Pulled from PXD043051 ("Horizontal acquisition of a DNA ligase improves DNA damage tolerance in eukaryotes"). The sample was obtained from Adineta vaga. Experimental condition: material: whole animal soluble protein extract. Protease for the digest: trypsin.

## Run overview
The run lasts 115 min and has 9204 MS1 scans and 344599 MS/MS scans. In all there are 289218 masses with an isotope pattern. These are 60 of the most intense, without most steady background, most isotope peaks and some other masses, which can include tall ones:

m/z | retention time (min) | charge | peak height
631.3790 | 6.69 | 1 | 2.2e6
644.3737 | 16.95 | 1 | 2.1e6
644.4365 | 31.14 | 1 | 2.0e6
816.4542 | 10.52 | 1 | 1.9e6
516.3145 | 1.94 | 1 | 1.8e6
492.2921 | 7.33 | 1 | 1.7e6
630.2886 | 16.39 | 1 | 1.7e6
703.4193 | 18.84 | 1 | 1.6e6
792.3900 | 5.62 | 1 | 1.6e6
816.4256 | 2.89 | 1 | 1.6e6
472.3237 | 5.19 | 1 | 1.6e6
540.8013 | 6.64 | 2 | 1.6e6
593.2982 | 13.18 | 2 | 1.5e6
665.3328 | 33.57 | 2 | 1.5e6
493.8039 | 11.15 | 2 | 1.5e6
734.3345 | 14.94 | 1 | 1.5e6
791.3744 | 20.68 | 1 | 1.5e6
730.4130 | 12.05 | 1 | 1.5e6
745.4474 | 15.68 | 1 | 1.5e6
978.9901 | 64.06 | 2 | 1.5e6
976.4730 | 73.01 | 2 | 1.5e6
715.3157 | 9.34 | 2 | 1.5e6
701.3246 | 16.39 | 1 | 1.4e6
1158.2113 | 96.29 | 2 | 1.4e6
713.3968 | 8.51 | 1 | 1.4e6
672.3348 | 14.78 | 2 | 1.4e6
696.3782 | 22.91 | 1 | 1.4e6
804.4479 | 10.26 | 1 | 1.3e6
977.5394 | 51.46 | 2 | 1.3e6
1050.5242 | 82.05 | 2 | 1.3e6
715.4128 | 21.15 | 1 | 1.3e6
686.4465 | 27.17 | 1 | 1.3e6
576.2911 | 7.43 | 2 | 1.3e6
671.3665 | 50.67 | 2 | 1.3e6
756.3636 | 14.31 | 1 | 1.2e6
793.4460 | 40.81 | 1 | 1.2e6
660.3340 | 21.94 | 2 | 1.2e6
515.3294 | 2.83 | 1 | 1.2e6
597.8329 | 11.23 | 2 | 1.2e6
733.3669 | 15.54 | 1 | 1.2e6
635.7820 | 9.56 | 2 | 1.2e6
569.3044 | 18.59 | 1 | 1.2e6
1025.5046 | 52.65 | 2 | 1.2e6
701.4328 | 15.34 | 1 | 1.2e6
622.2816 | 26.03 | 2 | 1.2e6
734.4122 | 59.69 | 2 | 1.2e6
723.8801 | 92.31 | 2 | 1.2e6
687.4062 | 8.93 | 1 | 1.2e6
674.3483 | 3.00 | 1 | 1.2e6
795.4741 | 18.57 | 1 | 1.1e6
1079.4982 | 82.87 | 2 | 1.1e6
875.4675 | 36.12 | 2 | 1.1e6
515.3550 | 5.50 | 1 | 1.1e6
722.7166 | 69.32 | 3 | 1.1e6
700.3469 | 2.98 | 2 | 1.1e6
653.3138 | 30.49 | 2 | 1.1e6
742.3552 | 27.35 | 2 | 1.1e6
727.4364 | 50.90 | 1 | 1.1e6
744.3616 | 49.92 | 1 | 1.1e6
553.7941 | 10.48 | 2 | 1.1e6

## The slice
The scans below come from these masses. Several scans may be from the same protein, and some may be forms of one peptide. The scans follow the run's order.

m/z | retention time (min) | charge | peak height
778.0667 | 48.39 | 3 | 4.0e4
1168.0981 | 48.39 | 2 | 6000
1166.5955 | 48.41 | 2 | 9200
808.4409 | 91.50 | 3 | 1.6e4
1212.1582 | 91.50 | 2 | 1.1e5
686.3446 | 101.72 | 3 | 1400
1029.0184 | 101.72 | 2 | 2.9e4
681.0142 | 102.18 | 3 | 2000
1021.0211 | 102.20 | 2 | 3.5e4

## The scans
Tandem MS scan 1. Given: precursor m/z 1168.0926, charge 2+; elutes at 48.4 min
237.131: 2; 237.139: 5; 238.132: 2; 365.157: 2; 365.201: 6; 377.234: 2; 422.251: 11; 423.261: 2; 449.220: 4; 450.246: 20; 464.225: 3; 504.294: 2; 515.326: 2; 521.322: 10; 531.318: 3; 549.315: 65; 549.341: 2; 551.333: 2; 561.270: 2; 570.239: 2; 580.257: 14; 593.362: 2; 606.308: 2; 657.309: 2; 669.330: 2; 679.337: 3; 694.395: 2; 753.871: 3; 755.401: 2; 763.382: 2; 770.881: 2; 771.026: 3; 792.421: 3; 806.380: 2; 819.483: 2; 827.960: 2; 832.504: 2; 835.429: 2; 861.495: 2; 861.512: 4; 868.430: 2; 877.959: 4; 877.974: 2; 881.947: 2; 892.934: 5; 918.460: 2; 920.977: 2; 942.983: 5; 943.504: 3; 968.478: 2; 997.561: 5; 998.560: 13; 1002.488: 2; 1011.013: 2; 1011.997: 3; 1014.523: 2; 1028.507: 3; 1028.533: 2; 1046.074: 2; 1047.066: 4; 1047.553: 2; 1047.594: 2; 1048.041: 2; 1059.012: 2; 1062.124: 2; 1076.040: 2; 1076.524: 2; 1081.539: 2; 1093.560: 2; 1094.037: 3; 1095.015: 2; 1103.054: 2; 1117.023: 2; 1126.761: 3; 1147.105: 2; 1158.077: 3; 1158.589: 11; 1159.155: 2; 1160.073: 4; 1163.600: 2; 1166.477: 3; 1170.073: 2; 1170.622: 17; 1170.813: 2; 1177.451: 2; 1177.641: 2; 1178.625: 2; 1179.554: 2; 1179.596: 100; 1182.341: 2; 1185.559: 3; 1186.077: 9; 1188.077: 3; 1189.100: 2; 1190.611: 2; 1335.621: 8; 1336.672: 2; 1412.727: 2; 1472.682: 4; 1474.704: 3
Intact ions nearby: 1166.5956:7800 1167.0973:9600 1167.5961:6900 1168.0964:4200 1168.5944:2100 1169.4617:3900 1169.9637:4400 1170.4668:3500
Best match: LAQHVPTLHPTSEELVMGNMK with an M+3 precursor
Est. probability: 0.60
Competing matches: other, probability 0.40
Protein: Nudix hydrolase domain-containing protein (BJG266_LOCUS30181, A0A815ANR4, Adineta steineri), if the peptide is right
Interpreted peaks:
  449.220 y4
  580.257 y5
  679.337 y6
  792.421 y7
  1335.621 y12
  1472.682 y13
  450.246 b4
  549.315 b5
  997.561 b9
  770.881 b14^2
  1093.560 b20^2
  1177.641 b11-H2O
  1178.625 b11-NH3
  422.251 a4
  521.322 a5
  1158.077 p-NH3^2
  657.309 int PTSEEL
  998.560 b9+i

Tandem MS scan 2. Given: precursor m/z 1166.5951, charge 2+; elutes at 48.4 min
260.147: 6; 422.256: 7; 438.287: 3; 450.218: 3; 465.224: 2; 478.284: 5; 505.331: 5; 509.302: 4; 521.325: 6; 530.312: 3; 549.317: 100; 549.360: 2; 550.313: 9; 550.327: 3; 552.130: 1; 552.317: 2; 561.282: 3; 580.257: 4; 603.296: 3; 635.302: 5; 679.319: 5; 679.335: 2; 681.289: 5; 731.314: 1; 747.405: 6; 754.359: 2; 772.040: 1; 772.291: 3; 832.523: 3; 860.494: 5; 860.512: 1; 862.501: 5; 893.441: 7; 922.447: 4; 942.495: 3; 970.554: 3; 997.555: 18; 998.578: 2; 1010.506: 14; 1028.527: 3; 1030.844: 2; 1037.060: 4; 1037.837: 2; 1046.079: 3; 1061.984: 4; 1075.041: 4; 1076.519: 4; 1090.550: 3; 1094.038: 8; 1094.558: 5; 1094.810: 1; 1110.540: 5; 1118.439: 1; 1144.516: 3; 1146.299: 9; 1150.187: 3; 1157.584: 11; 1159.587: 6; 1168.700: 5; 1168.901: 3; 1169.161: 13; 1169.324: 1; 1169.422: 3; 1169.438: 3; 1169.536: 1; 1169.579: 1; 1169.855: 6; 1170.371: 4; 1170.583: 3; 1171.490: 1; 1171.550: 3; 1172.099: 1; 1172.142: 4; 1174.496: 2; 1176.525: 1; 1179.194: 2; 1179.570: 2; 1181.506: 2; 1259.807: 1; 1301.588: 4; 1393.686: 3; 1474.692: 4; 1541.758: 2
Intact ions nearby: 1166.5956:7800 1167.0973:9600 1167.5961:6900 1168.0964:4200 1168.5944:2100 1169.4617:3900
Best match: LAQHVPTLHPTSEELVMGNMK
Est. probability: 0.90
Competing matches: none found
Protein: Nudix hydrolase domain-containing protein (BJG266_LOCUS30181, A0A815ANR4, Adineta steineri)
Interpreted peaks:
  580.257 y5
  679.319 y6
  1010.506 y18^2
  549.317 b5
  747.405 b7
  860.494 b8
  997.555 b9
  942.495 b17^2
  1157.584 p-H2O^2

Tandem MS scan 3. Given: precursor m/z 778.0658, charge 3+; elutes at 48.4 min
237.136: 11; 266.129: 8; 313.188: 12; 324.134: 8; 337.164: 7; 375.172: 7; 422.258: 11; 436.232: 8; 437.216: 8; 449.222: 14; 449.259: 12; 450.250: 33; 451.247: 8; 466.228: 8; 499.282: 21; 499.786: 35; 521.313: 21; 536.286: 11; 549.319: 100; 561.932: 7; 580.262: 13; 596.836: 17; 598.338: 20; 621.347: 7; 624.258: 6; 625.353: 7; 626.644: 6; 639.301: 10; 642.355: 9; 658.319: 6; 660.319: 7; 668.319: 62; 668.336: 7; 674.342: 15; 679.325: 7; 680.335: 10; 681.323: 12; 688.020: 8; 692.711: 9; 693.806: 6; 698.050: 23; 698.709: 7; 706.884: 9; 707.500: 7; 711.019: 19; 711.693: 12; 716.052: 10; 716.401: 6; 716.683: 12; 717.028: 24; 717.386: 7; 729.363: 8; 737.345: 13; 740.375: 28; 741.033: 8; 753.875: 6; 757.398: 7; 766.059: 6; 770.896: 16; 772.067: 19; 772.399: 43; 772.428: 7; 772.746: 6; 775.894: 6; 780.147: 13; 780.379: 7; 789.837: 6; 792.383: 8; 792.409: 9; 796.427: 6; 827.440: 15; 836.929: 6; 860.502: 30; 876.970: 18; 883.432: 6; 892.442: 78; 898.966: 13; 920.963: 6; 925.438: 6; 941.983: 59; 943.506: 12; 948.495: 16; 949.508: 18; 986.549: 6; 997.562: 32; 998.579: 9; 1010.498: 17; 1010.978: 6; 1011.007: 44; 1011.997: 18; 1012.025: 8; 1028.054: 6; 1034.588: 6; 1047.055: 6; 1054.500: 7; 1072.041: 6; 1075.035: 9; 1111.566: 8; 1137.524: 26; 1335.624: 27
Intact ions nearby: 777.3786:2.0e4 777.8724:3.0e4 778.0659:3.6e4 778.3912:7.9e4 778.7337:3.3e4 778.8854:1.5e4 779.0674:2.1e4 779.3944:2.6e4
Same neutral mass as scan 2, in a different charge state and at about the same time. Recurring here: scan 2's b5, b8, b9, y5, y6 and y18^2.
Best match: LAQHVPTLHPTSEELVMGNMK
Est. probability: 0.99
Competing matches: none found
Protein: Nudix hydrolase domain-containing protein (BJG266_LOCUS30181, A0A815ANR4, Adineta steineri)
Interpreted peaks:
  449.222 y4
  580.262 y5
  679.325 y6
  792.409 y7
  1137.524 y10
  1335.624 y12
  668.319 y12^2
  892.442 y16^2
  941.983 y17^2
  1010.498 y18^2
  740.375 y20^3
  313.188 b3
  450.250 b4
  549.319 b5
  860.502 b8
  997.562 b9
  499.282 b9^2
  598.338 b11^2
  770.896 b14^2
  827.440 b15^2
  876.970 b16^2
  375.172 y3-NH3
  883.432 y16-H2O^2
  772.067 p-H2O^3
  772.399 p-NH3^3
  237.136 int HV
  337.164 int AQH
  436.232 int AQHV

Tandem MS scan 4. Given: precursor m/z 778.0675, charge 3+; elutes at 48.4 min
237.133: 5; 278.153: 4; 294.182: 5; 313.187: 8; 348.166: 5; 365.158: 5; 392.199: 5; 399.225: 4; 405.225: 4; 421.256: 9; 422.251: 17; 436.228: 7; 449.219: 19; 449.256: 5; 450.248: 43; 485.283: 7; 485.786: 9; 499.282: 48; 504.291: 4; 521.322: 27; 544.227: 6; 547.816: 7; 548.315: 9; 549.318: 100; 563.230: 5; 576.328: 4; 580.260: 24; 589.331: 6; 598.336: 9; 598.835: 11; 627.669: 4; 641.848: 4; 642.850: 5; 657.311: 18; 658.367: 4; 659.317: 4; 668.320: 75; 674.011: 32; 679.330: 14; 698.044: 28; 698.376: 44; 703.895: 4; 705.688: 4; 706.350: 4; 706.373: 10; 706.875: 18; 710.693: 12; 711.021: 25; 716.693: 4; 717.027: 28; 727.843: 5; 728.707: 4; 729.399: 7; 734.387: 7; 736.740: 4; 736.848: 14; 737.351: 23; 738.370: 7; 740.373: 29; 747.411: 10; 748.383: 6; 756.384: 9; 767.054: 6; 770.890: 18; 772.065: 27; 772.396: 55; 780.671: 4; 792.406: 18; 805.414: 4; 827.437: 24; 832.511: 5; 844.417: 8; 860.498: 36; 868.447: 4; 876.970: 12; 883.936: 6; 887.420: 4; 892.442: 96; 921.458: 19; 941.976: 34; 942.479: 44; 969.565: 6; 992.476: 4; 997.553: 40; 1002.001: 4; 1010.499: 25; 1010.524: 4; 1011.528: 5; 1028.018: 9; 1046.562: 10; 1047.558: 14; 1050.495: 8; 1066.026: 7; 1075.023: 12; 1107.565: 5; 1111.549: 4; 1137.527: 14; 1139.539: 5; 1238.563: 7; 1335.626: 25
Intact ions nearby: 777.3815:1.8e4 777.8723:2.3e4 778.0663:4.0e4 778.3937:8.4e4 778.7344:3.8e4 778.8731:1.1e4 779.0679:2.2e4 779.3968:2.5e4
Same neutral mass as scan 2, at another charge and at about the same time. Recurring here: that scan's b5, b7, b8, b9, b17^2, y5, y6 and y18^2.
Best match: LAQHVPTLHPTSEELVMGNMK
Est. probability: 0.99
Competing matches: none found
Protein: Nudix hydrolase domain-containing protein (BJG266_LOCUS30181, A0A815ANR4, Adineta steineri)
Interpreted peaks:
  278.153 y2
  392.199 y3
  449.219 y4
  580.260 y5
  679.330 y6
  792.406 y7
  921.458 y8
  1050.495 y9
  1137.527 y10
  1238.563 y11
  1335.626 y12
  668.320 y12^2
  736.848 y13^2
  892.442 y16^2
  941.976 y17^2
  1010.499 y18^2
  716.693 y19^3
  740.373 y20^3
  313.187 b3
  450.248 b4
  549.318 b5
  747.411 b7
  860.498 b8
  997.553 b9
  499.282 b9^2
  547.816 b10^2
  598.336 b11^2
  641.848 b12^2
  706.373 b13^2
  770.890 b14^2
  827.437 b15^2
  876.970 b16^2
  942.479 b17^2
  1028.018 b19^2
  563.230 y5-NH3
  659.317 y12-H2O^2
  727.843 y13-H2O^2
  883.936 y16-NH3^2
  1002.001 y18-NH3^2
  1066.026 y19-NH3^2
  729.399 b7-H2O
  589.331 b11-H2O^2
  868.447 b16-NH3^2
  422.251 a4
  521.322 a5
  969.565 a9
  772.065 p-H2O^3
  772.396 p-NH3^3
  237.133 int HV
  436.228 int AQHV
  544.227 int PTSEE
  657.311 int PTSEEL
  548.315 b10^2+i
  598.835 b11^2+i
  737.351 y13^2+i

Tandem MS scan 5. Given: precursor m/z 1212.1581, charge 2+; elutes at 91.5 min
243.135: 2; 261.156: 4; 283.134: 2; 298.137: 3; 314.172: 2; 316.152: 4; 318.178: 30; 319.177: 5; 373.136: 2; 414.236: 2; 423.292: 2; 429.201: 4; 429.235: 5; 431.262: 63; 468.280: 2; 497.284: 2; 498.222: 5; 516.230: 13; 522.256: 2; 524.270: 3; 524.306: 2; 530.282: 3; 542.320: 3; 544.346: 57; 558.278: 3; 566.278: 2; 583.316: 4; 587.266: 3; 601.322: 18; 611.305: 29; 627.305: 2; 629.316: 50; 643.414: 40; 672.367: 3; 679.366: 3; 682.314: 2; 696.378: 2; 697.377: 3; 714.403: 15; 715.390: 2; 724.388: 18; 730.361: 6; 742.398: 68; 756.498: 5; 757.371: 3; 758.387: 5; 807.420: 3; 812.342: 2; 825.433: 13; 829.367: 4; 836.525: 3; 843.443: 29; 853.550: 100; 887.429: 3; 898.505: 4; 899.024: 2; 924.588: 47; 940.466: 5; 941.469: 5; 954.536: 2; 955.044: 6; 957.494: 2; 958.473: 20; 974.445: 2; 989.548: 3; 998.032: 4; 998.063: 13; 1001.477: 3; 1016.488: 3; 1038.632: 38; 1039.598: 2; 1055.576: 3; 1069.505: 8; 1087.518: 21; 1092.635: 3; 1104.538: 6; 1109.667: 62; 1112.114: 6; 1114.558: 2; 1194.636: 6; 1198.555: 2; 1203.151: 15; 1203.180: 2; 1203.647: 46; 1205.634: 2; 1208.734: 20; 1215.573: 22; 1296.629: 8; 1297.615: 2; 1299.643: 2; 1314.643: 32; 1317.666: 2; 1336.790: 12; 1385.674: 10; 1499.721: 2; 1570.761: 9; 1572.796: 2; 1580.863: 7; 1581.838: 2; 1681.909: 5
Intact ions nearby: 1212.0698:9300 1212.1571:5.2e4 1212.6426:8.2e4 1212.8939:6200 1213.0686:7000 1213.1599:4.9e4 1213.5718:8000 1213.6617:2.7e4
Best match: AELDSLLTDEQVANAPIVILGNK
Est. probability: 0.99
Competing matches: none found
Protein: a variant or close relative of Nudix hydrolase domain-containing protein (BJG266_LOCUS30181, A0A815ANR4, Adineta steineri)
Interpreted peaks:
  261.156 y2
  318.178 y3
  431.262 y4
  544.346 y5
  643.414 y6
  756.498 y7
  853.550 y8
  924.588 y9
  1038.632 y10
  1109.667 y11
  1208.734 y12
  1336.790 y13
  1580.863 y15
  1681.909 y16
  954.536 y18^2
  998.063 y19^2
  1055.576 y20^2
  1112.114 y21^2
  314.172 b3
  429.201 b4
  516.230 b5
  629.316 b6
  742.398 b7
  843.443 b8
  958.473 b9
  1087.518 b10
  1215.573 b11
  1314.643 b12
  1385.674 b13
  1499.721 b14
  1570.761 b15
  414.236 y4-NH3
  836.525 y8-NH3
  1092.635 y11-NH3
  989.548 y19-NH3^2
  498.222 b5-H2O
  611.305 b6-H2O
  724.388 b7-H2O
  825.433 b8-H2O
  940.466 b9-H2O
  1069.505 b10-H2O
  1198.555 b11-NH3
  1296.629 b12-H2O
  1297.615 b12-NH3
  601.322 a6
  714.403 a7
  1203.151 p-H2O^2
  1203.647 p-NH3^2
  243.135 int EL
  298.137 int LDS-H2O
  316.152 int LDS
  373.136 int DEQ
  429.235 int LDSL
  941.469 b9-H2O+i

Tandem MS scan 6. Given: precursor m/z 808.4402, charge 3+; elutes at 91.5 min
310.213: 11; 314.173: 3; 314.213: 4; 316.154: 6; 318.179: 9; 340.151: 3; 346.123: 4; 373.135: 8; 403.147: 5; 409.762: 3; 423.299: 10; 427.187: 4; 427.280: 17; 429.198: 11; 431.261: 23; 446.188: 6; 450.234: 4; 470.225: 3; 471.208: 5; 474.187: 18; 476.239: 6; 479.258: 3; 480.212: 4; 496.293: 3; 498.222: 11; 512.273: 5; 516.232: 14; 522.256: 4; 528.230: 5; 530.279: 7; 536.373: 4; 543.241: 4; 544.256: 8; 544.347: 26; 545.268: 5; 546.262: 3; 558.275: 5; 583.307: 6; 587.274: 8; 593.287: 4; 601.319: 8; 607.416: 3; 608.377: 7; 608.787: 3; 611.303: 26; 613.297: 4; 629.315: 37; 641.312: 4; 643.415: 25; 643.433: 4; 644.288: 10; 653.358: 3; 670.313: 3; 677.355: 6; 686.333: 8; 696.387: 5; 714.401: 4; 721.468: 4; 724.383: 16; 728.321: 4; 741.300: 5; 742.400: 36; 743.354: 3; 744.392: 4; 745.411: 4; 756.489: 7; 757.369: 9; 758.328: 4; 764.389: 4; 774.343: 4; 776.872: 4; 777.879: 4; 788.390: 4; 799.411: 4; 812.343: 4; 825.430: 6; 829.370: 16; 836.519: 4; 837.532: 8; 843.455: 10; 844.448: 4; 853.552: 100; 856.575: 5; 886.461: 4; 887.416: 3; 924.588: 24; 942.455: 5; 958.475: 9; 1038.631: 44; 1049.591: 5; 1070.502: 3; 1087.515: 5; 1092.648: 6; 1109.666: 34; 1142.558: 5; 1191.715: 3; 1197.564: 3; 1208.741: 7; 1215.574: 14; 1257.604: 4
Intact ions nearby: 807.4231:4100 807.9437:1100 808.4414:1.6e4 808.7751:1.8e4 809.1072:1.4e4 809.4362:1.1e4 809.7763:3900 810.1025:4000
Same neutral mass as scan 5, in a different charge state and at about the same time. The peaks in common include that scan's y4, y5, y6, y8, y9, y10, y11 and y12.
Best match: AELDSLLTDEQVANAPIVILGNK
Est. probability: 0.99
Competing matches: none found
Protein: a variant or close relative of Nudix hydrolase domain-containing protein (BJG266_LOCUS30181, A0A815ANR4, Adineta steineri)
Interpreted peaks:
  318.179 y3
  431.261 y4
  544.347 y5
  643.415 y6
  853.552 y8
  427.280 y8^2
  924.588 y9
  1038.631 y10
  1109.666 y11
  1208.741 y12
  314.173 b3
  429.198 b4
  516.232 b5
  629.315 b6
  742.400 b7
  843.455 b8
  958.475 b9
  1087.515 b10
  1215.574 b11
  836.519 y8-NH3
  1092.648 y11-NH3
  1191.715 y12-NH3
  498.222 b5-H2O
  611.303 b6-H2O
  724.383 b7-H2O
  825.430 b8-H2O
  1197.564 b11-H2O
  601.319 a6
  714.401 a7
  310.213 int PIV
  346.123 int TDE
  373.135 int DEQ
  423.299 int PIVI
  474.187 int TDEQ

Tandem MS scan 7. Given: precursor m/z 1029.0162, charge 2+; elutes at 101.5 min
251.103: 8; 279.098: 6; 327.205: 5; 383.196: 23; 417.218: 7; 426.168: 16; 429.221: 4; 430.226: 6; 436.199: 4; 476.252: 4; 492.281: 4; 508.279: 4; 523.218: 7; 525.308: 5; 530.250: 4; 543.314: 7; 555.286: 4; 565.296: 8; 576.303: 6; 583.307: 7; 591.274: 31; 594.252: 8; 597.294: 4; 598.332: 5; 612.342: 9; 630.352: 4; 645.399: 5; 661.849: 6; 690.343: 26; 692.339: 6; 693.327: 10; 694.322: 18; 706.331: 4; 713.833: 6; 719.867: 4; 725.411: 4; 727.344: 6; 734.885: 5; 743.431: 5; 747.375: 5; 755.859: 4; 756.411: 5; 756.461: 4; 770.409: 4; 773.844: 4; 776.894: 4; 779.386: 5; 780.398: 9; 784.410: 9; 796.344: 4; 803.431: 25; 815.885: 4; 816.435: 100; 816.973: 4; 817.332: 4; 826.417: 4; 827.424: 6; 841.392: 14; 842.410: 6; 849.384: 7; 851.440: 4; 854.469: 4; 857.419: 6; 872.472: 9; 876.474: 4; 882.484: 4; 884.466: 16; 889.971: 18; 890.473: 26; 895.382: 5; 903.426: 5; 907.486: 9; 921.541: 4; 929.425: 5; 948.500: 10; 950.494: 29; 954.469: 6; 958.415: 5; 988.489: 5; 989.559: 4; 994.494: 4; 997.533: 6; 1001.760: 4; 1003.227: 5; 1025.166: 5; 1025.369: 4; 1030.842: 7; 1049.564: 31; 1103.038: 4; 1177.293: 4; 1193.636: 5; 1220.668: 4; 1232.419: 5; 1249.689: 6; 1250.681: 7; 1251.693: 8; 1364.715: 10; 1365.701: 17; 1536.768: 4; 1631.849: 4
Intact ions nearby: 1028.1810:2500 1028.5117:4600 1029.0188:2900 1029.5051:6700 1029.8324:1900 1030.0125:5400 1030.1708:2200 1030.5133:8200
Best match: DYFPAVDSIVFLVDSVDR
Est. probability: 0.99
Competing matches: none found
Protein: a variant or close relative of Nudix hydrolase domain-containing protein (BJG266_LOCUS30181, A0A815ANR4, Adineta steineri)
Interpreted peaks:
  476.252 y4
  591.274 y5
  690.343 y6
  803.431 y7
  950.494 y8
  1049.564 y9
  1249.689 y11
  1364.715 y12
  1631.849 y15
  816.435 y15^2
  889.971 y16^2
  279.098 b2
  426.168 b3
  523.218 b4
  594.252 b5
  693.327 b6
  895.382 b8
  251.103 a2
  383.196 int PAVD
  583.307 int PAVDSI
  890.473 y16^2+i

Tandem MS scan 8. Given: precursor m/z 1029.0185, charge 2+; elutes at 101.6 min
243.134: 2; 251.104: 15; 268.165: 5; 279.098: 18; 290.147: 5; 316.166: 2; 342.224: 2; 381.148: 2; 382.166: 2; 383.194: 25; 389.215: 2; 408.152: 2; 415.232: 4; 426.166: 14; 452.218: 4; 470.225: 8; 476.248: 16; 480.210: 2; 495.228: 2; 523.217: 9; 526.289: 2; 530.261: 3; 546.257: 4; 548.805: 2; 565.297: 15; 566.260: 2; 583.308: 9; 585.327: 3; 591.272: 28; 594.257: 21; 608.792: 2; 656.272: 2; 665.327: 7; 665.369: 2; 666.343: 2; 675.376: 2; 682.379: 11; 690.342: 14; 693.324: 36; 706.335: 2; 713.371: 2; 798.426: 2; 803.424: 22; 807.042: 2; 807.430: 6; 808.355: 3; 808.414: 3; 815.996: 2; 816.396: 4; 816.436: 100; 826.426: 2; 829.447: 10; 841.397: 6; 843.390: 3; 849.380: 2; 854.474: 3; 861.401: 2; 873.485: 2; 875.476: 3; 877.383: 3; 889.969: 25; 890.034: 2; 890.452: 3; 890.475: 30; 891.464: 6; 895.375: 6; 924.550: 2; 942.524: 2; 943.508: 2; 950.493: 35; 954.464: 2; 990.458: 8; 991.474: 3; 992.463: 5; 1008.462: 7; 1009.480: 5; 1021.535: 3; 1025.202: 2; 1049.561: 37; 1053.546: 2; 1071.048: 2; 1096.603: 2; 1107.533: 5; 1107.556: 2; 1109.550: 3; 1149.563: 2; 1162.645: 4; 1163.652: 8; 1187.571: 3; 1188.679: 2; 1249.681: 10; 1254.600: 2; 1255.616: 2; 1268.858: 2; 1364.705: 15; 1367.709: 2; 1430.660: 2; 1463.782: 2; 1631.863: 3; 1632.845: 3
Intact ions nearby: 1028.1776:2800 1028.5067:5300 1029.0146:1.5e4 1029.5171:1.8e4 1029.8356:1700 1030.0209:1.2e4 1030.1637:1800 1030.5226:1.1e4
Same precursor as scan 7 and at about the same time. Shared peaks include that scan's y7, y8, y9, y11, y12, y15, y15^2 and y16^2.
Best match: DYFPAVDSIVFLVDSVDR
Est. probability: 0.99
Competing matches: none found
Protein: a variant or close relative of Nudix hydrolase domain-containing protein (BJG266_LOCUS30181, A0A815ANR4, Adineta steineri)
Interpreted peaks:
  290.147 y2
  389.215 y3
  476.248 y4
  591.272 y5
  690.342 y6
  803.424 y7
  950.493 y8
  1049.561 y9
  1162.645 y10
  1249.681 y11
  1364.705 y12
  1463.782 y13
  1631.863 y15
  816.436 y15^2
  889.969 y16^2
  279.098 b2
  426.166 b3
  523.217 b4
  594.257 b5
  693.324 b6
  808.355 b7
  895.375 b8
  1008.462 b9
  1107.533 b10
  1254.600 b11
  807.430 y15-H2O^2
  408.152 b3-H2O
  990.458 b9-H2O
  251.104 a2
  566.260 a5
  665.327 a6
  268.165 int PAV
  316.166 int FPA
  383.194 int PAVD
  415.232 int FPAV
  470.225 int PAVDS
  583.308 int PAVDSI
  890.475 y16^2+i

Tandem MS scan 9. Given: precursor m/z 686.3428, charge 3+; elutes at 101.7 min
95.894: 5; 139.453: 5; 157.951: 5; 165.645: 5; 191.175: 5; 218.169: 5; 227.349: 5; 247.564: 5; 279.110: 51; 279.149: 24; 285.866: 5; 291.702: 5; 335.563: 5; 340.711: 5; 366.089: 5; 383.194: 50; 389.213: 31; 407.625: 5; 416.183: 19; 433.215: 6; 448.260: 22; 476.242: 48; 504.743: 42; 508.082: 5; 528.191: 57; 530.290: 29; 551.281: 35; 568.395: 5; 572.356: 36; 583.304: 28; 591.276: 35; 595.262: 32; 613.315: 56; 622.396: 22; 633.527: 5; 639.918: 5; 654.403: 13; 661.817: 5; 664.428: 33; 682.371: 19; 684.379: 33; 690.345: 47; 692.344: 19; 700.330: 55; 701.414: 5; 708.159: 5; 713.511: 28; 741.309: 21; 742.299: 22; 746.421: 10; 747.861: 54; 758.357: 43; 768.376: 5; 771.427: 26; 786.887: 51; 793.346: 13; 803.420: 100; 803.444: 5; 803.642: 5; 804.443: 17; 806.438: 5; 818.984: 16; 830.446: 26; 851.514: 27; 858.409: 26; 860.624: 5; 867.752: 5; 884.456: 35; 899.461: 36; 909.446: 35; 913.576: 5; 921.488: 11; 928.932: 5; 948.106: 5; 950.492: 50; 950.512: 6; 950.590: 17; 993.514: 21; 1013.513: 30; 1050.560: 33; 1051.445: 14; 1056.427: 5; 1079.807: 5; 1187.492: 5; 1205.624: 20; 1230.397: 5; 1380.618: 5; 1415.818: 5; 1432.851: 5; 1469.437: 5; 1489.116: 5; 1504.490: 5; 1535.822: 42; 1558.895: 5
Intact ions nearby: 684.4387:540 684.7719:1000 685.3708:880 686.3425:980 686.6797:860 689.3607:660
Same neutral mass as scan 7, at another charge and at about the same time. Recurring here: that scan's y4, y5, y6, y7 and y8.
Best match: DYFPAVDSIVFLVDSVDR
Est. probability: 0.90
Competing matches: none found
Protein: a variant or close relative of Nudix hydrolase domain-containing protein (BJG266_LOCUS30181, A0A815ANR4, Adineta steineri)
Interpreted peaks:
  389.213 y3
  476.242 y4
  591.276 y5
  690.345 y6
  803.420 y7
  950.492 y8

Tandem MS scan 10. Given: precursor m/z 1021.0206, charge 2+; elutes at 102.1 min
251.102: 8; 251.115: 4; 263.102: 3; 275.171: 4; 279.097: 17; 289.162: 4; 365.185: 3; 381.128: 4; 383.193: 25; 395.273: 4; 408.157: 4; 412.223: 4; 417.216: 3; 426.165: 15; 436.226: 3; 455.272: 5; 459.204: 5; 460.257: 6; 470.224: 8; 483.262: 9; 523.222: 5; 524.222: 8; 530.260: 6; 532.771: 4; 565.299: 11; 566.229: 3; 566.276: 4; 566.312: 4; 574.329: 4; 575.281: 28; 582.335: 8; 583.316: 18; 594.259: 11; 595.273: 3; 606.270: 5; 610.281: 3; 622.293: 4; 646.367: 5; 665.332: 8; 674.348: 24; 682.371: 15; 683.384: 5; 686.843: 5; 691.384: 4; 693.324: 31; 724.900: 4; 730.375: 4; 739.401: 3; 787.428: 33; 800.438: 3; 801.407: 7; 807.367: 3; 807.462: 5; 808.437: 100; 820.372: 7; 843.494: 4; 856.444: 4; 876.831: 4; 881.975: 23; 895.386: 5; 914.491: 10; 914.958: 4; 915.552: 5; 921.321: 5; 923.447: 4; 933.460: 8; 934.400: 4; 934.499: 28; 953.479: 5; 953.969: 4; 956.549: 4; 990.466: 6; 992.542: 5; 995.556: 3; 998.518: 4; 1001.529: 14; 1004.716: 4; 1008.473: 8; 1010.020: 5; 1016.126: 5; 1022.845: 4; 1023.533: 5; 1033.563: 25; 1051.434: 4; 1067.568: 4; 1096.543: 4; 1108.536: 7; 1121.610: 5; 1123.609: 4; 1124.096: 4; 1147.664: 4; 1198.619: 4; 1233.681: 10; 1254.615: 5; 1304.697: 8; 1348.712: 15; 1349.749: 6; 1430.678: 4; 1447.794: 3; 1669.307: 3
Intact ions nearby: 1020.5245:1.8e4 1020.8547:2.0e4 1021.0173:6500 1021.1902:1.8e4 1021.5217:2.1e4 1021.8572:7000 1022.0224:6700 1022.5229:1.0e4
Best match: DYFPAVDSIVFLVDAVDR
Est. probability: 0.99
Competing matches: none found
Protein: Nudix hydrolase domain-containing protein (BJG266_LOCUS30181, A0A815ANR4, Adineta steineri)
Interpreted peaks:
  460.257 y4
  575.281 y5
  674.348 y6
  787.428 y7
  934.499 y8
  1033.563 y9
  1233.681 y11
  1348.712 y12
  1447.794 y13
  808.437 y15^2
  881.975 y16^2
  279.097 b2
  426.165 b3
  523.222 b4
  594.259 b5
  693.324 b6
  895.386 b8
  1008.473 b9
  1254.615 b11
  408.157 b3-H2O
  990.466 b9-H2O
  251.102 a2
  665.332 a6
  383.193 int PAVD
  470.224 int PAVDS

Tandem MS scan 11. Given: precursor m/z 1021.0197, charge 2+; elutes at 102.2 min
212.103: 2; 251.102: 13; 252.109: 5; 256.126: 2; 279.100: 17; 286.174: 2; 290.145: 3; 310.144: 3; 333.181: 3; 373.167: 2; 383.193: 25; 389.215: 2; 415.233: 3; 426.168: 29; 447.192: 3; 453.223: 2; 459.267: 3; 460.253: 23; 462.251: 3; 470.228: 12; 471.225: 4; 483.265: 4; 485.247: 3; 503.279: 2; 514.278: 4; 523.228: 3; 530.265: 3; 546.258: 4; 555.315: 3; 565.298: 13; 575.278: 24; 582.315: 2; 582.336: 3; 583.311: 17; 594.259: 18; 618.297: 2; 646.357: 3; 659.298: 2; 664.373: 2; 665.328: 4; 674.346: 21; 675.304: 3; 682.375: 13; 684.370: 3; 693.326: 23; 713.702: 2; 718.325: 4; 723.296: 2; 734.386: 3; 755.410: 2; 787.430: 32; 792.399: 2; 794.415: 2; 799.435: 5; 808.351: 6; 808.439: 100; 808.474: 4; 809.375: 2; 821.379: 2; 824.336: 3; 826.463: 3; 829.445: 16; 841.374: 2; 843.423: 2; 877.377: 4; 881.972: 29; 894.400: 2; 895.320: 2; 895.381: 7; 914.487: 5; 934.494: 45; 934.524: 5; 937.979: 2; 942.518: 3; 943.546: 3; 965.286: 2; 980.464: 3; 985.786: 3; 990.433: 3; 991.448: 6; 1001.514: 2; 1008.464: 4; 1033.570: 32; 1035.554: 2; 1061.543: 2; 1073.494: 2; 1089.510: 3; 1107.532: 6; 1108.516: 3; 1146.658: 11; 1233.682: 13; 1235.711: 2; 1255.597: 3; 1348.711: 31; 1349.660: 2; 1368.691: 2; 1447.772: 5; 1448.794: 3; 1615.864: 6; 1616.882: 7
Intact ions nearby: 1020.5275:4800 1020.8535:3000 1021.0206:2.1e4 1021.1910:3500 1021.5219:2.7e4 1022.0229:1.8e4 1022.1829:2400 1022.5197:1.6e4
Same precursor as scan 10 and at about the same time. The peaks in common include that scan's y7, y8, y9, y11, y12, y13, y15^2 and y16^2.
Best match: DYFPAVDSIVFLVDAVDR
Est. probability: 0.99
Competing matches: none found
Protein: Nudix hydrolase domain-containing protein (BJG266_LOCUS30181, A0A815ANR4, Adineta steineri)
Interpreted peaks:
  290.145 y2
  389.215 y3
  460.253 y4
  575.278 y5
  674.346 y6
  787.430 y7
  934.494 y8
  1033.570 y9
  1146.658 y10
  1233.682 y11
  1348.711 y12
  1447.772 y13
  1615.864 y15
  808.439 y15^2
  881.972 y16^2
  279.100 b2
  426.168 b3
  594.259 b5
  693.326 b6
  808.351 b7
  895.381 b8
  1008.464 b9
  1107.532 b10
  799.435 y15-H2O^2
  675.304 b6-H2O
  877.377 b8-H2O
  1089.510 b10-H2O
  1349.660 b12-H2O
  251.102 a2
  665.328 a6
  383.193 int PAVD
  415.233 int FPAV
  470.228 int PAVDS
  583.311 int PAVDSI

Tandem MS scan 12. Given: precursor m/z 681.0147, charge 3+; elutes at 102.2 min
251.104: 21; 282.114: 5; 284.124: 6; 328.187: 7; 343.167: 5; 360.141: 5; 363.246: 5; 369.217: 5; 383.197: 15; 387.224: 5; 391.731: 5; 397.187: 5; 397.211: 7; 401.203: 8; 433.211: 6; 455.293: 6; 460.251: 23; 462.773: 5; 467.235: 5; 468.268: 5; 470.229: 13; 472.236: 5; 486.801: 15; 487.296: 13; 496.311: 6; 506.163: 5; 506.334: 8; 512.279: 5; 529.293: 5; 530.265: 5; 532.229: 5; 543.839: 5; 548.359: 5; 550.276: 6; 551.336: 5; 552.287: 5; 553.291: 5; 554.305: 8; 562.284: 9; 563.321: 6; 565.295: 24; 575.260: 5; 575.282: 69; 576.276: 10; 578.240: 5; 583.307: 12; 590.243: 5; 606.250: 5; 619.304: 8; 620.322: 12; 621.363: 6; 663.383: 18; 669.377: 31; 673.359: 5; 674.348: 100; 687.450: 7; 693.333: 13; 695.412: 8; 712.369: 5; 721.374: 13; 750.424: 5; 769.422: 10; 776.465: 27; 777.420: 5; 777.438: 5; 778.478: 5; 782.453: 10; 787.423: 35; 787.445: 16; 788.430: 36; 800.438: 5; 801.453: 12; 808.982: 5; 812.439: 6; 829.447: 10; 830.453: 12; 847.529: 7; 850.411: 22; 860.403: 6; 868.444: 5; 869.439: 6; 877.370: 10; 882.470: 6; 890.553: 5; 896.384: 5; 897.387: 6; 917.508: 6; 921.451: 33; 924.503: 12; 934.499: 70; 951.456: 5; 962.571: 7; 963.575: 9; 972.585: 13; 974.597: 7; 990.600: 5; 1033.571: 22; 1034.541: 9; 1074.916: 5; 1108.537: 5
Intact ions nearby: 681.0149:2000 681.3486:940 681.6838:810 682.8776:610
Same neutral mass as scan 11, at another charge and at about the same time. Recurring here: that scan's b6, y4, y5, y6, y7, y8 and y9.
Best match: DYFPAVDSIVFLVDAVDR
Est. probability: 0.90
Competing matches: none found
Protein: Nudix hydrolase domain-containing protein (BJG266_LOCUS30181, A0A815ANR4, Adineta steineri)
Interpreted peaks:
  460.251 y4
  575.282 y5
  674.348 y6
  787.423 y7
  934.499 y8
  1033.571 y9
  693.333 b6
  769.422 y7-H2O
  877.370 b8-H2O
  251.104 a2
  328.187 int LVD
  470.229 int PAVDS
  583.307 int PAVDSI
  788.430 y7+i

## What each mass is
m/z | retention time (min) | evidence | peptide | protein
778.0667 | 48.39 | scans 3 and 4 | LAQHVPTLHPTSEELVMGNMK | Nudix hydrolase domain-containing protein (A0A815ANR4)
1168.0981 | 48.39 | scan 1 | LAQHVPTLHPTSEELVMGNMK with an M+3 precursor (uncertain) | Nudix hydrolase domain-containing protein (A0A815ANR4), if the peptide is right
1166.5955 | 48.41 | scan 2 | LAQHVPTLHPTSEELVMGNMK | Nudix hydrolase domain-containing protein (A0A815ANR4)
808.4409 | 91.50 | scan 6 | AELDSLLTDEQVANAPIVILGNK | a variant or close relative of Nudix hydrolase domain-containing protein (A0A815ANR4)
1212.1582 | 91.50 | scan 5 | AELDSLLTDEQVANAPIVILGNK | a variant or close relative of Nudix hydrolase domain-containing protein (A0A815ANR4)
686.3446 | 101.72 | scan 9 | DYFPAVDSIVFLVDSVDR | a variant or close relative of Nudix hydrolase domain-containing protein (A0A815ANR4)
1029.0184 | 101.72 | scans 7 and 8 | DYFPAVDSIVFLVDSVDR | a variant or close relative of Nudix hydrolase domain-containing protein (A0A815ANR4)
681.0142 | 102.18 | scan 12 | DYFPAVDSIVFLVDAVDR | Nudix hydrolase domain-containing protein (A0A815ANR4)
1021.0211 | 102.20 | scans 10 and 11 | DYFPAVDSIVFLVDAVDR | Nudix hydrolase domain-containing protein (A0A815ANR4)

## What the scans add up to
- Scans 2, 3, 4, 5, 6, 7, 8, 9, 10, 11 and 12: 4 peptides of Nudix hydrolase domain-containing protein (BJG266_LOCUS30181, A0A815ANR4, Adineta steineri) or of its close relatives. Scan 1 may belong here too.